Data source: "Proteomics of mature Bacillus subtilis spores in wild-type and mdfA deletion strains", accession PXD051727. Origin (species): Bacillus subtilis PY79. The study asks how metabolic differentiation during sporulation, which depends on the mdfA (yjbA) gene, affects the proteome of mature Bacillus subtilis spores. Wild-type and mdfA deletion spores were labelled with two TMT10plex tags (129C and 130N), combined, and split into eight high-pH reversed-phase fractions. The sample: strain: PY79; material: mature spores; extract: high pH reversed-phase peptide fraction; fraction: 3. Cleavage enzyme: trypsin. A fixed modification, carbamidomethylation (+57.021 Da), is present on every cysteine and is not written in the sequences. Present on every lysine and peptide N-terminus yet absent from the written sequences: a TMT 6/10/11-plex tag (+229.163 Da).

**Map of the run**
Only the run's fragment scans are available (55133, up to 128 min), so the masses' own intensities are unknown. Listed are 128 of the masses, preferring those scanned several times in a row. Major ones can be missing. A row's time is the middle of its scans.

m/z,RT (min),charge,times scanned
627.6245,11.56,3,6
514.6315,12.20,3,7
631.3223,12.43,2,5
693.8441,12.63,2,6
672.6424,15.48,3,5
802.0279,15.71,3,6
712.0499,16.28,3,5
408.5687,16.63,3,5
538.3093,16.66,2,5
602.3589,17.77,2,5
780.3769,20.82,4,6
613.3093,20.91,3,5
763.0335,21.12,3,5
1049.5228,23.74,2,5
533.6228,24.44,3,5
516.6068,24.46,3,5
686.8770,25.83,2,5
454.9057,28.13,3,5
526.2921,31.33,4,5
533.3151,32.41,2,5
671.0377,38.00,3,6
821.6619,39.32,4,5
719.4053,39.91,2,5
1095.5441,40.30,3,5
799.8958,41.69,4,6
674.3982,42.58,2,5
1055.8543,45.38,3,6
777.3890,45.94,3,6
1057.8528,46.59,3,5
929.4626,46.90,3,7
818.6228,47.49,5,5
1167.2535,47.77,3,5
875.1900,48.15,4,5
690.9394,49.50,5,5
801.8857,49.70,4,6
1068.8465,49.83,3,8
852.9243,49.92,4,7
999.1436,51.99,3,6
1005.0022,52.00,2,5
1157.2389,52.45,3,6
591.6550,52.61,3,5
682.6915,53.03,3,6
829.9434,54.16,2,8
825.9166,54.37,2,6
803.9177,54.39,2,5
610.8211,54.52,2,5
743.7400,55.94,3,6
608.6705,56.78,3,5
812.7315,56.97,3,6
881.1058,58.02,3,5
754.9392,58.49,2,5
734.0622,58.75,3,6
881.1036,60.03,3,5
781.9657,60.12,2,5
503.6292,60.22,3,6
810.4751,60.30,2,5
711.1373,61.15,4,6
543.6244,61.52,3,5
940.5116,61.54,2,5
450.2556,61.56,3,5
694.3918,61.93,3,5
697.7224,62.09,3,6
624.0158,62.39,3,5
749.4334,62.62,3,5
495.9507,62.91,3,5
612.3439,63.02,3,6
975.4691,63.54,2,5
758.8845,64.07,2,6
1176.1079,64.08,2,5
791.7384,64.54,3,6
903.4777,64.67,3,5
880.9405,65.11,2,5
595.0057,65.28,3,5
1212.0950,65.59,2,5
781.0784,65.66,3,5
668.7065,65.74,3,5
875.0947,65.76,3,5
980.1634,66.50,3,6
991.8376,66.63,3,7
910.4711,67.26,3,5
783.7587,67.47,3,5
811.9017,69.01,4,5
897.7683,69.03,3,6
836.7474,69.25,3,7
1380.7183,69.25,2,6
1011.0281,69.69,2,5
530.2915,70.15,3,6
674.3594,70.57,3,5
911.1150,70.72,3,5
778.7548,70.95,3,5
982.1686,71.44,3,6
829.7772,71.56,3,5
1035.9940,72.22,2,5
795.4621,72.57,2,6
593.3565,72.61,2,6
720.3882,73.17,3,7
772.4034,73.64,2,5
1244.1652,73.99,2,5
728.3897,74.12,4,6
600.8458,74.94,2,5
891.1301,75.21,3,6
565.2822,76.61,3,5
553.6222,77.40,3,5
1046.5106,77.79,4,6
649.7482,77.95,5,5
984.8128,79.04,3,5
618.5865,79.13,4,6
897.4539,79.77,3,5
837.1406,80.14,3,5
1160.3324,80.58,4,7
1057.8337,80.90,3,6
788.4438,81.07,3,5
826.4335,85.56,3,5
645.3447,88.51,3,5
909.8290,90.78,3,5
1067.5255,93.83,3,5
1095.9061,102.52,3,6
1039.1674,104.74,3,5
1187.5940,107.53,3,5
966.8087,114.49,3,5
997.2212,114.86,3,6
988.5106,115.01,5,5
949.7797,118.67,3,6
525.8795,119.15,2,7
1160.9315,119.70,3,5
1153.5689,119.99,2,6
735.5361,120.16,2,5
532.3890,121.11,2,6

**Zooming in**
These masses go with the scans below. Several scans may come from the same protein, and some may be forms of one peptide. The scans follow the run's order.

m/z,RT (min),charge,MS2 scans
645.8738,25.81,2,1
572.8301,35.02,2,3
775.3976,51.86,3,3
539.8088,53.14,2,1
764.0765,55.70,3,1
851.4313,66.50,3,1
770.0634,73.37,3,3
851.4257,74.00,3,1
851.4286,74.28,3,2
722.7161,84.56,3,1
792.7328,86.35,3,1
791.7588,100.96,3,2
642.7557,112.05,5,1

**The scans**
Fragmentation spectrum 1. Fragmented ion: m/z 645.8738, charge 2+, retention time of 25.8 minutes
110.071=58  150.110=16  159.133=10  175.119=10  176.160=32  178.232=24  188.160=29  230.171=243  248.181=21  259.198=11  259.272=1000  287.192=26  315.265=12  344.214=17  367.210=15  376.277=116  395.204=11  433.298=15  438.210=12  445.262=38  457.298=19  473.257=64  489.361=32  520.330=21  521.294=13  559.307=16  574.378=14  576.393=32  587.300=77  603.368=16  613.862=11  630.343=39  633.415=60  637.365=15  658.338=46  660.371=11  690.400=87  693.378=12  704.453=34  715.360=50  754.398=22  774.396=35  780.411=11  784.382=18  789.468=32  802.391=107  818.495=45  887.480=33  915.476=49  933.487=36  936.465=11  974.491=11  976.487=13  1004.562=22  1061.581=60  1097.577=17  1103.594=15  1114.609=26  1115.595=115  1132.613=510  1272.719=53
Fragment matches: tag ion 230.171; a1 259.198; b1 287.192; b2 344.214; y1 376.277; a3 445.262; b3 473.257; y2 489.361; a4 559.307; y3 576.393; b4 587.300; a5 630.343; y4 633.415; parent-17^2 637.365; b5 658.338; y5 704.453; b6 715.360; a7 774.396; b7-18 784.382; b7 802.391; y6 818.495; a8 887.480; b8 915.476; y8 1004.562
Assignment: GGENAGSLK, firm
From: Uncharacterized protein YnbB (ynbB, P94479)

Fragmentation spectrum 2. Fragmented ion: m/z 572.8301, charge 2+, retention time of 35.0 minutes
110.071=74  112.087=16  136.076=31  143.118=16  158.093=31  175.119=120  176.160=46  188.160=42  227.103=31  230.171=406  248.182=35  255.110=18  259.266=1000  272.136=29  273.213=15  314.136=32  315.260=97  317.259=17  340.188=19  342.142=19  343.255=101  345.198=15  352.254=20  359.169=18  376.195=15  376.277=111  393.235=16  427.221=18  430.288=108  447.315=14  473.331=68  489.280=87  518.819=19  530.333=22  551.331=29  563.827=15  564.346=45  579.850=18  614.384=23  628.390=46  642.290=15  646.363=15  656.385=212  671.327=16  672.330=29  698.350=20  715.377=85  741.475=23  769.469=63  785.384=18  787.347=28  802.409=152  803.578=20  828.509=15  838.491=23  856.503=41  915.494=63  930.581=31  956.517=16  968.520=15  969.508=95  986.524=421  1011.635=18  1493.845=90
Fragment matches: immonium R-17 112.087; y1-17 158.093; y1 175.119; tag ion 230.171; y2-17 272.136; int. SPE 314.136; a1 315.260; int. PEL 340.188; b1 343.255; y3-17 359.169; y3 376.195; int. SPEL 427.221; b2 430.288; y4 489.280; parent-18^2 563.827; a4 628.390; b4 656.385; y6-17 698.350; y6 715.377; a5 741.475; b5 769.469; y7-17 785.384; y7 802.409; a6 828.509; b6-18 838.491; b6 856.503
Assignment: ISPELSNR, firm
From: Sporulation-killing factor biosynthesis protein SkfC (skfC, O31425)

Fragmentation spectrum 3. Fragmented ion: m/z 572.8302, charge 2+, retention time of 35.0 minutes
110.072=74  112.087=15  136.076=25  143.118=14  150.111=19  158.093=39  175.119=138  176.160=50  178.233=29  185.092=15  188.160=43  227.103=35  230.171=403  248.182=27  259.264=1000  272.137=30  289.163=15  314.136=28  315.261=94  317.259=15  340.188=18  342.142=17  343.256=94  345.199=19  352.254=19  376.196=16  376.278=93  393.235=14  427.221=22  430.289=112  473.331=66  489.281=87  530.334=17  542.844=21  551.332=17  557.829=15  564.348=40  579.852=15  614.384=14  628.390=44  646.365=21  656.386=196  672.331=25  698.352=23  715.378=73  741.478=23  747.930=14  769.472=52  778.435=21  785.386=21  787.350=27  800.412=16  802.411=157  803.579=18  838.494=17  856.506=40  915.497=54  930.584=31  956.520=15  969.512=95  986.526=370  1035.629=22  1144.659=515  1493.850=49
The same precursor as scan 2 and at about the same time. The peaks in common include that scan's b4, b5, b6, y1, y3, y4, y6 and y7.
Fragment matches: immonium R-17 112.087; y1-17 158.093; y1 175.119; tag ion 230.171; y2-17 272.137; y2 289.163; int. SPE 314.136; a1 315.261; int. PEL 340.188; b1 343.256; y3 376.196; int. SPEL 427.221; b2 430.289; y4 489.281; a4 628.390; b4 656.386; y6-17 698.352; y6 715.378; a5 741.478; b5 769.472; y7-17 785.386; y7 802.411; b6-18 838.494; b6 856.506; parent 1144.659
Assignment: ISPELSNR, firm
From: Sporulation-killing factor biosynthesis protein SkfC (skfC, O31425)

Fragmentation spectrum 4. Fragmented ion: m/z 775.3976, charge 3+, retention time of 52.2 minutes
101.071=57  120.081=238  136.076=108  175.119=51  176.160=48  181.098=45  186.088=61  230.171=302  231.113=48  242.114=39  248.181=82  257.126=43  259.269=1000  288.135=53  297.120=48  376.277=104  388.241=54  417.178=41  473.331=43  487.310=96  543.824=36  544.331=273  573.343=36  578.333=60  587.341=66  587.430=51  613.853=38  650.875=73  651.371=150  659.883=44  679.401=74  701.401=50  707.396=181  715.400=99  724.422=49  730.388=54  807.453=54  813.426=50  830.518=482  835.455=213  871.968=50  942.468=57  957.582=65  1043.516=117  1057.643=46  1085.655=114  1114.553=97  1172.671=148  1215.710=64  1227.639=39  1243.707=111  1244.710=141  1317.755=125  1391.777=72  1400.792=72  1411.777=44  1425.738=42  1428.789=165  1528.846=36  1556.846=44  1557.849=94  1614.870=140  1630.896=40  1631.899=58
Fragment matches: immonium Q 101.071; immonium Y 136.076; y1 175.119; tag ion 230.171; b2 388.241; b3 487.310; b4 544.331; a5 679.401; b5 707.396; y6 730.388; y7-64 813.426; b6 835.455; y8-64 942.468; y9-64 1043.516; y10-64 1114.553; y11-64 1227.639; y13-64 1425.738
Assignment: SAVGYQPTLATEM[Oxidation]GQLQER, fair
From: ATP synthase subunit beta (atpD, P37809), if the peptide is right

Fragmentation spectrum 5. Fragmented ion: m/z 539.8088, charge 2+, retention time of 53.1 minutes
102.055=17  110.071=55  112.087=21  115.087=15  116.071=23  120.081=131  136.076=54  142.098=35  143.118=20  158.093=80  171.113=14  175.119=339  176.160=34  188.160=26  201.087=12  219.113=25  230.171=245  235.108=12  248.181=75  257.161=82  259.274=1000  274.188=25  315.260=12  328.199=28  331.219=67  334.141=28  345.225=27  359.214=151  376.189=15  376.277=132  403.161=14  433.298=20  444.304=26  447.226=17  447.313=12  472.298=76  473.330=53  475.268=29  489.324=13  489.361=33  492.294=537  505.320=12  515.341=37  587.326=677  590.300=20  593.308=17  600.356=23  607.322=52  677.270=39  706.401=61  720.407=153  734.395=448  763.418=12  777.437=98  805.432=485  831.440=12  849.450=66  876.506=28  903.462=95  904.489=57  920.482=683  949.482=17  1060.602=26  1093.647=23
Fragment matches: immonium E 102.055; immonium R-17 112.087; immonium F 120.081; int. AV-28 143.118; y1-17 158.093; int. AV 171.113; y1 175.119; int. FA 219.113; tag ion 230.171; y2-17 257.161; y2 274.188; y3-17 328.199; a1 331.219; int. DFA 334.141; y3 345.225; b1 359.214; int. IDF 376.189; a2 444.304; int. IDFA 447.226; b2 472.298; y4-17 475.268; y4 492.294; b3 587.326; y5-17 590.300; y5 607.322; a4 706.401; y6 720.407; b4 734.395; a5 777.437; b5 805.432
Assignment: EIDFAVR, firm
From: UPF0358 protein YlaN (ylaN, O07638)

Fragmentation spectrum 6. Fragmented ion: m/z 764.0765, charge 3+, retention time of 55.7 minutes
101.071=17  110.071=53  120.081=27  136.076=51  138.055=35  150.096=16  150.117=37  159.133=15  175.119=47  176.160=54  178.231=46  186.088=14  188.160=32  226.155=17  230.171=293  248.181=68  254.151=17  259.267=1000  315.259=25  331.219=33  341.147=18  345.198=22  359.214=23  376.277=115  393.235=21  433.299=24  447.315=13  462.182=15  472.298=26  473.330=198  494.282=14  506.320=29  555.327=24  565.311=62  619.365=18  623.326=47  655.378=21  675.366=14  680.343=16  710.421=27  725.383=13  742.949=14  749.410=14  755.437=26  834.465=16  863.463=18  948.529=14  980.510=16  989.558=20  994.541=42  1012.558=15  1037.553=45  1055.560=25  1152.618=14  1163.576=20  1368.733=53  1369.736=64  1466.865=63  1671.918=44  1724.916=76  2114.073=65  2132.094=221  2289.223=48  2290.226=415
Fragment matches: immonium Q 101.071; immonium Y 136.076; y1 175.119; tag ion 230.171; b1 331.219; b2 494.282; y5 565.311; b3 623.326; y6 680.343; b11 1724.916; parent 2289.223; parent M+1 2290.226
Assignment: TYETQEGTLKDVAYGR selected as M+1, fair
From: Probable amino-acid-binding protein YxeM (yxeM, P54952), if the peptide is right

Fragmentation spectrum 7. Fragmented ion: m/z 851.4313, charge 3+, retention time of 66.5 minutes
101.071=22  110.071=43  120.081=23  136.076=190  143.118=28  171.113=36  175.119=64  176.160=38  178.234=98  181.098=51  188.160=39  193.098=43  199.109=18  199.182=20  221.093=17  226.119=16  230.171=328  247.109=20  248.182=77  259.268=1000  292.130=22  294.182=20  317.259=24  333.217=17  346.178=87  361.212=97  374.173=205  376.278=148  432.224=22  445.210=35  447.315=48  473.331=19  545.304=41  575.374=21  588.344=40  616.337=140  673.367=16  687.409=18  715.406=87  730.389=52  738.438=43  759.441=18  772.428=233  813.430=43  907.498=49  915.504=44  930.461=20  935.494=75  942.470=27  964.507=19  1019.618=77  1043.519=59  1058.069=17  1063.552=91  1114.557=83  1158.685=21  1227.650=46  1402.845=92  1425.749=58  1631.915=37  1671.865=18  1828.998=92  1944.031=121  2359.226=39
Fragment matches: immonium Q 101.071; immonium Y 136.076; y1 175.119; tag ion 230.171; a1 333.217; b1 361.212; y3 432.224; b3 545.304; a4 588.344; b4 616.337; y5 673.367; a5 687.409; b5 715.406; y6 730.389; b6 772.428; y7-64 813.430; a7 907.498; b7 935.494; y8-64 942.470; y9-64 1043.519; b8 1063.552; y10-64 1114.557; y11-64 1227.650; y13-64 1425.749
Assignment: MPSAVGYQPTLATEM[Oxidation]GQLQER, firm
From: ATP synthase subunit beta (atpD, P37809)

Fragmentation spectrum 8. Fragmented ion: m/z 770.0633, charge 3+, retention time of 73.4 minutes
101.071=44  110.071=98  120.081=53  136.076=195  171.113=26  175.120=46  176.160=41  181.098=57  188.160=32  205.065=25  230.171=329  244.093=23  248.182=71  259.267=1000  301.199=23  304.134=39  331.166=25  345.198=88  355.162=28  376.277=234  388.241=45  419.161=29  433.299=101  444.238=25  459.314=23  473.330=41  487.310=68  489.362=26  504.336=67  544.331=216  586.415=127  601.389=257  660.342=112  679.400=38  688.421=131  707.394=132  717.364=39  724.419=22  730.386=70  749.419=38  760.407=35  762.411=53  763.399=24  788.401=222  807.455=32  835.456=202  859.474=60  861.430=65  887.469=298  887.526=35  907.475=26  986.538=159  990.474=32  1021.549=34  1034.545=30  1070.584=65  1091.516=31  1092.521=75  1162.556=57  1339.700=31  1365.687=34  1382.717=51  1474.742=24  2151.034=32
Fragment matches: immonium Q 101.071; immonium Y 136.076; y1 175.120; tag ion 230.171; b2 388.241; int. TEMG 419.161; a3 459.314; b3 487.310; b4 544.331; a5 679.400; b5 707.394; y6 730.386; a6 807.455; b6 835.456; y7 861.430; y8 990.474; y9 1091.516; y10 1162.556
Assignment: SAVGYQPTLATEMGQLQER, firm
From: ATP synthase subunit beta (atpD, P37809)

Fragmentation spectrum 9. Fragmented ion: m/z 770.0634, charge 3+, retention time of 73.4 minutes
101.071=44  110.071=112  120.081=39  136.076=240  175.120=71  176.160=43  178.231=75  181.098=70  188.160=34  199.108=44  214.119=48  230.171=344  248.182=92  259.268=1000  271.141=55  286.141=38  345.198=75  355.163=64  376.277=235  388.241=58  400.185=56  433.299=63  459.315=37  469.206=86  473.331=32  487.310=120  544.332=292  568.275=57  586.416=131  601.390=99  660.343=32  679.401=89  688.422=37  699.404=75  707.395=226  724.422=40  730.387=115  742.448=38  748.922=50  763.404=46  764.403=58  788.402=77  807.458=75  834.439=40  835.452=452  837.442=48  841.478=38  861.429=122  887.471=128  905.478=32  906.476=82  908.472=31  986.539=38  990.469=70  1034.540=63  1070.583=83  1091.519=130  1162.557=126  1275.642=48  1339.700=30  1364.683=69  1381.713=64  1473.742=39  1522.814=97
The same precursor as scan 8 and at about the same time. Shared peaks include that scan's b5, b6, y1, y6, y7, y8, y9 and y10.
Fragment matches: immonium Q 101.071; immonium Y 136.076; y1 175.120; tag ion 230.171; b2 388.241; a3 459.315; b3 487.310; b4 544.332; a5 679.401; b5 707.395; y6 730.387; a6 807.458; b6 835.452; y7 861.429; y8 990.469; y9 1091.519; y10 1162.557; y11 1275.642; y13 1473.742
Assignment: SAVGYQPTLATEMGQLQER, firm
From: ATP synthase subunit beta (atpD, P37809)

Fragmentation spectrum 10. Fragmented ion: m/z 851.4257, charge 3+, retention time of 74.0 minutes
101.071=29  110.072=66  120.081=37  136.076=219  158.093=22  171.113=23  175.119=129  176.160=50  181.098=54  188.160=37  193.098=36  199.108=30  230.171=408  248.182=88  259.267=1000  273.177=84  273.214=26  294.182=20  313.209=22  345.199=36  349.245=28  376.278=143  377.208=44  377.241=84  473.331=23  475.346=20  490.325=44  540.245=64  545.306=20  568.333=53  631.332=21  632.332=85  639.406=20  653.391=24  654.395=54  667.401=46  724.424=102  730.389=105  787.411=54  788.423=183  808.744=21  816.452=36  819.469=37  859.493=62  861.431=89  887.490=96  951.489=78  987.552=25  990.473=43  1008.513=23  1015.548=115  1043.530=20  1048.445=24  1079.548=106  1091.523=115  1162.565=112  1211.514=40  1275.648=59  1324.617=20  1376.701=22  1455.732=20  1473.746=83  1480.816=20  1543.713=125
Relative to scan 9, the neutral mass is about 244.09 Da heavier. Recurring here: scan 9's y1, y6, y7, y8, y9, y10, y11 and y13. Moved by the same mass: scan 9's b2 to 632.332 (b4 here), b4 to 788.423 (b6 here), b5 to 951.489 (b7 here), b6 to 1079.548 (b8 here).
Fragment matches: immonium Q 101.071; immonium Y 136.076; y1-17 158.093; y1 175.119; tag ion 230.171; b1 377.208; y4 545.306; b4-64 568.333; b4 632.332; b5-64 667.401; b6-64 724.424; y6 730.389; b6 788.423; y7 861.431; b7 951.489; y8 990.473; b8-64 1015.548; b8 1079.548; y9 1091.523; y10 1162.565; y11 1275.648; y12 1376.701; y13-18 1455.732; y13 1473.746
Assignment: M[Oxidation]PSAVGYQPTLATEMGQLQER, firm
From: ATP synthase subunit beta (atpD, P37809)
Probable co-eluting peptide: FIYYATGDSYDR [z=2] - b2 490.325; y4 540.245; b3 653.391; b4 816.452; b5 887.490

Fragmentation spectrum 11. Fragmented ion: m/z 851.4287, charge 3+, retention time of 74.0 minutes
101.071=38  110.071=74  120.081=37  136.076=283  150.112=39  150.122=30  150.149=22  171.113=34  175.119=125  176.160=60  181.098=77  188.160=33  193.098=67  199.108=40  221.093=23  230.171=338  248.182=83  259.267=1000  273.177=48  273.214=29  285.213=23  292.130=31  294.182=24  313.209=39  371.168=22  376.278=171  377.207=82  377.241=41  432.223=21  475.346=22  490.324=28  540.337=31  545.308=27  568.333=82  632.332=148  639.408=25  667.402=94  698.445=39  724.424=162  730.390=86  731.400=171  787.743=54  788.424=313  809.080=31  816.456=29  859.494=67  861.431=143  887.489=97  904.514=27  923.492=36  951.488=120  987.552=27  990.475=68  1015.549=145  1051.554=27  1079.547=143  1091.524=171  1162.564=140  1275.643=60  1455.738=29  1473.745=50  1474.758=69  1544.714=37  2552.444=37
The same precursor as scan 7, but 8 min later. A modification may sit on another residue here, which would move the fragments between the two sites. Recurring here: that scan's y1, y3 and y6.
Fragment matches: immonium Q 101.071; immonium Y 136.076; y1 175.119; tag ion 230.171; b1 377.207; y3 432.223; y4 545.308; b4-64 568.333; b4 632.332; b5-64 667.402; b6-64 724.424; y6 730.390; b5 731.400; b6 788.424; y7 861.431; b7-64 887.489; a7 923.492; b7 951.488; y8 990.475; b8-64 1015.549; a8 1051.554; b8 1079.547; y9 1091.524; y10 1162.564; y11 1275.643; y13-18 1455.738; y13 1473.745; y13 M+1 1474.758
Assignment: M[Oxidation]PSAVGYQPTLATEMGQLQER, firm
From: ATP synthase subunit beta (atpD, P37809)

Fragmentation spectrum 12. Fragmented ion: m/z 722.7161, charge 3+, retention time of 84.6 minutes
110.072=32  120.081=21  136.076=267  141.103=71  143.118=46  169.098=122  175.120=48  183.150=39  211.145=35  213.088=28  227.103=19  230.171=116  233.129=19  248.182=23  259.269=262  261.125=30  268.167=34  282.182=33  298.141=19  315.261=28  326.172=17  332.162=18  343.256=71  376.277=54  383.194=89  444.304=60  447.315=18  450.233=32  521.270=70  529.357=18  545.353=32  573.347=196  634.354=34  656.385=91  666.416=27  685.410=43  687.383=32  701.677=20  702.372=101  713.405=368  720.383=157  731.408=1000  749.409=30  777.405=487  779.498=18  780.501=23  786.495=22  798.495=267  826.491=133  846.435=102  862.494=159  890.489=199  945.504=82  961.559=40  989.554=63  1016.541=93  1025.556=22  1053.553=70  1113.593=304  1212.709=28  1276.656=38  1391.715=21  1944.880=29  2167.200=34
Fragment matches: immonium Y 136.076; int. PA-28 141.103; int. PA 169.098; y1 175.120; int. PL-28 183.150; int. PL 211.145; int. DP 213.088; tag ion 230.171; int. YP-28 233.129; int. YP 261.125; int. PAV 268.167; int. PLA 282.182; a1 315.261; int. DPL 326.172; int. YPA 332.162; b1 343.256; int. PAVD 383.194; b2 444.304; y4 450.233; y5 521.270; a3 545.353; b3 573.347; y6 634.354; b4-64 656.385; b4-18 702.372; b5-64 713.405; b4 720.383; y7 731.408; a5 749.409; b5 777.405; b6-64 826.491; y8 846.435; a6 862.494; b6 890.489; y9 945.504; b7-64 989.554; y10 1016.541; a7 1025.556; b7 1053.553; y11 1113.593; y12 1276.656
Assignment: LTEM[Oxidation]GIYPAVDPLASTSR, firm
From: ATP synthase subunit beta (atpD, P37809)

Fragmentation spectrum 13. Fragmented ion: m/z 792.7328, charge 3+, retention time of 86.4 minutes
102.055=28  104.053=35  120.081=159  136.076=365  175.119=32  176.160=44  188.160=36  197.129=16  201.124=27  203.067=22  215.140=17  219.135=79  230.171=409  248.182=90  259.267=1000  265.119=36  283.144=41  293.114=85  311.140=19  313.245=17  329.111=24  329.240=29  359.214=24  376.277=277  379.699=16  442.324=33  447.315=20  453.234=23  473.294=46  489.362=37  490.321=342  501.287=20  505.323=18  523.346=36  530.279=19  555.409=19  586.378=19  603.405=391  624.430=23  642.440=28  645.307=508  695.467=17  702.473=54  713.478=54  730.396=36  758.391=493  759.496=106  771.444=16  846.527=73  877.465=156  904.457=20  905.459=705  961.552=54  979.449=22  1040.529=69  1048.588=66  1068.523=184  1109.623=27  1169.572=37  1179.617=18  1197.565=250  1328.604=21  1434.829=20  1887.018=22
Fragment matches: immonium E 102.055; immonium M 104.053; immonium F 120.081; immonium Y 136.076; int. SD 203.067; tag ion 230.171; int. YE-28 265.119; int. FY-28 283.144; int. YE 293.114; int. FY 311.140; b1 359.214; y1 376.277; y2-17 473.294; y2 490.321; b3 530.279; y3-17 586.378; y3 603.405; b4 645.307; y4 702.473; a5 730.396; b5 758.391; y5 759.496; y6 846.527; a6 877.465; b6 905.459; y7 961.552; a7 1040.529; y8 1048.588; b7 1068.523; a8 1169.572; y9 1179.617; b8 1197.565; b9 1328.604
Assignment: EGNDLFYEMSDSGVINK, firm
From: ATP synthase subunit beta (atpD, P37809)

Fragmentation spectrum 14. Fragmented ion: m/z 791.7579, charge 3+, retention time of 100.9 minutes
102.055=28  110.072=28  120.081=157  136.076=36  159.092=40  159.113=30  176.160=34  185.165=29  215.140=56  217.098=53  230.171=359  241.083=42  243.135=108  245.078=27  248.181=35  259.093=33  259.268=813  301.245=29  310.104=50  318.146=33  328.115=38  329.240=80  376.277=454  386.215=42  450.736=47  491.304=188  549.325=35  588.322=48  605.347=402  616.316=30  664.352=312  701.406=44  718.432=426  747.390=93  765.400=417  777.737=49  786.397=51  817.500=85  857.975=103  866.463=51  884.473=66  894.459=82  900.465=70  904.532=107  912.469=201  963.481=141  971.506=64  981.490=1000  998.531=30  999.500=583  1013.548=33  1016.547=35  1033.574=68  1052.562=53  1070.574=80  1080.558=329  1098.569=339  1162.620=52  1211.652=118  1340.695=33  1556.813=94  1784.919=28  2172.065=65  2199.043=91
Fragment matches: immonium E 102.055; immonium F 120.081; immonium Y 136.076; int. LE-28 215.140; tag ion 230.171; int. EE-18 241.083; int. LE 243.135; int. EE 259.093; a1 301.245; b1 329.240; y1 376.277; y2 491.304; b3 549.325; y3-17 588.322; y3 605.347; b4 664.352; y4-17 701.406; y4 718.432; b5-18 747.390; b5 765.400; y5 817.500; a6 884.473; b6-18 894.459; y6 904.532; b6 912.469; a7 971.506; b7-18 981.490; b7 999.500; y7-17 1016.547; y7 1033.574; a8 1070.574; b8-18 1080.558; b8 1098.569; y8 1162.620; b9 1211.652; b10 1340.695
Assignment: VYGDTFSVLEESVLNDK, firm
From: Uncharacterized HTH-type transcriptional regulator YtcD (ytcD, O34533)

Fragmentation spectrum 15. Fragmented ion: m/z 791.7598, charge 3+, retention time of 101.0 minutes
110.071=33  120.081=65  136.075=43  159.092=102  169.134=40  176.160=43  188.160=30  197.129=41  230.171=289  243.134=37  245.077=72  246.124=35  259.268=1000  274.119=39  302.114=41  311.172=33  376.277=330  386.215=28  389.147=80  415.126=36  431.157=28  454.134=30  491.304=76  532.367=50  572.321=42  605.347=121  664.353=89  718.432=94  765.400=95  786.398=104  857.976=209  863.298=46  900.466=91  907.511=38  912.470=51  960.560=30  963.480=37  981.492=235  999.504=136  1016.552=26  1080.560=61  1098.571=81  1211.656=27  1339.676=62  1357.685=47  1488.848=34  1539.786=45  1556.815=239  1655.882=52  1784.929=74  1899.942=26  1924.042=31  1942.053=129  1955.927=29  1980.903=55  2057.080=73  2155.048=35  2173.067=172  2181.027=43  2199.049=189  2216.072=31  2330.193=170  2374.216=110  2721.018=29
The same precursor as scan 14 and at about the same time. The peaks in common include that scan's b6, b7, b8, b9, y1, y2, y3 and y4.
Fragment matches: immonium F 120.081; immonium Y 136.075; tag ion 230.171; y1 376.277; y2 491.304; y3 605.347; b4 664.353; y4 718.432; b5 765.400; b6 912.470; b7-18 981.492; b7 999.504; y7-17 1016.552; b8-18 1080.560; b8 1098.571; b9 1211.656
Assignment: VYGDTFSVLEESVLNDK, firm
From: Uncharacterized HTH-type transcriptional regulator YtcD (ytcD, O34533)

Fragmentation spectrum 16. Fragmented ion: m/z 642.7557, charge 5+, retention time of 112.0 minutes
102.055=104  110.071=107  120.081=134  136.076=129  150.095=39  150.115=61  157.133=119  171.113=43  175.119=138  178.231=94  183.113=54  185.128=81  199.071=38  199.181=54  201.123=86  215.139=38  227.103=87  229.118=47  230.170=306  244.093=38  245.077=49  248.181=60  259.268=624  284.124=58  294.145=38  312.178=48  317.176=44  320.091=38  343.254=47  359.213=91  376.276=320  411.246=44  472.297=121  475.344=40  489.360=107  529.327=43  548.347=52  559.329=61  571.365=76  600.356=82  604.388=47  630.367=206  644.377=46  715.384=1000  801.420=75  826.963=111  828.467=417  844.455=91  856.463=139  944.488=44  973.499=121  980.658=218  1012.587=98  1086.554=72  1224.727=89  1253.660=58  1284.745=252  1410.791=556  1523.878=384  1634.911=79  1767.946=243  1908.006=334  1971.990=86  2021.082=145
Fragment matches: immonium E 102.055; immonium H 110.071; int. IA-28 157.133; int. LG 171.113; y1 175.119; int. IA 185.128; int. DI-28 201.123; int. DI 229.118; tag ion 230.170; int. QD 244.093; int. DE 245.077; y2 312.178; int. GM[Oxidation]D 320.091; b1 359.213; y3 411.246; b2 472.297; y7^2 548.347; b3 600.356; b4 715.384; y12^2 826.963; b5 828.467; y6 980.658; b7 1012.587; y8 1224.727; y10 1410.791; y11 1523.878; y12-18 1634.911; y13 1767.946; y15-64 1908.006; y15 1971.990; y16-64 2021.082
Assignment: ELQDIIAILGM[Oxidation]DELGEEDKLVVHR, firm
From: ATP synthase subunit beta (atpD, P37809)

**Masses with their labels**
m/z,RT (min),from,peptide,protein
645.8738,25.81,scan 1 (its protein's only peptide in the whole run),GGENAGSLK,ynbB (rests on one peptide)
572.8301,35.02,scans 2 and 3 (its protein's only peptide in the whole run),ISPELSNR,skfC (rests on one peptide)
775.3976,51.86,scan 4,SAVGYQPTLATEM[Oxidation]GQLQER (uncertain),"atpD, if the peptide is right"
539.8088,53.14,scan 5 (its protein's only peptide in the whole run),EIDFAVR,ylaN (rests on one peptide)
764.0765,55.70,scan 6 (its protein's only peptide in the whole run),TYETQEGTLKDVAYGR selected as M+1 (uncertain),"yxeM, if the peptide is right (rests on one peptide)"
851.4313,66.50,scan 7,MPSAVGYQPTLATEM[Oxidation]GQLQER,atpD
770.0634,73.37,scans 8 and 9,SAVGYQPTLATEMGQLQER,atpD
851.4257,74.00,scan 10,M[Oxidation]PSAVGYQPTLATEMGQLQER,atpD
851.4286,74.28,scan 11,M[Oxidation]PSAVGYQPTLATEMGQLQER,atpD
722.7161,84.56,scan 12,LTEM[Oxidation]GIYPAVDPLASTSR,atpD
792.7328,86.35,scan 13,EGNDLFYEMSDSGVINK,atpD
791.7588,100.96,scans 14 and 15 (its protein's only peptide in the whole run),VYGDTFSVLEESVLNDK,ytcD (rests on one peptide)
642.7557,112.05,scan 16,ELQDIIAILGM[Oxidation]DELGEEDKLVVHR,atpD

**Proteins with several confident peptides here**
- Scans 7, 8, 9, 10, 11, 12, 13 and 16: 5 peptides of ATP synthase subunit beta (atpD, P37809). These scans cover residues 194-210, 271-291, 335-352 and 379-402 of its 473 residues. Scan 4 may belong here too.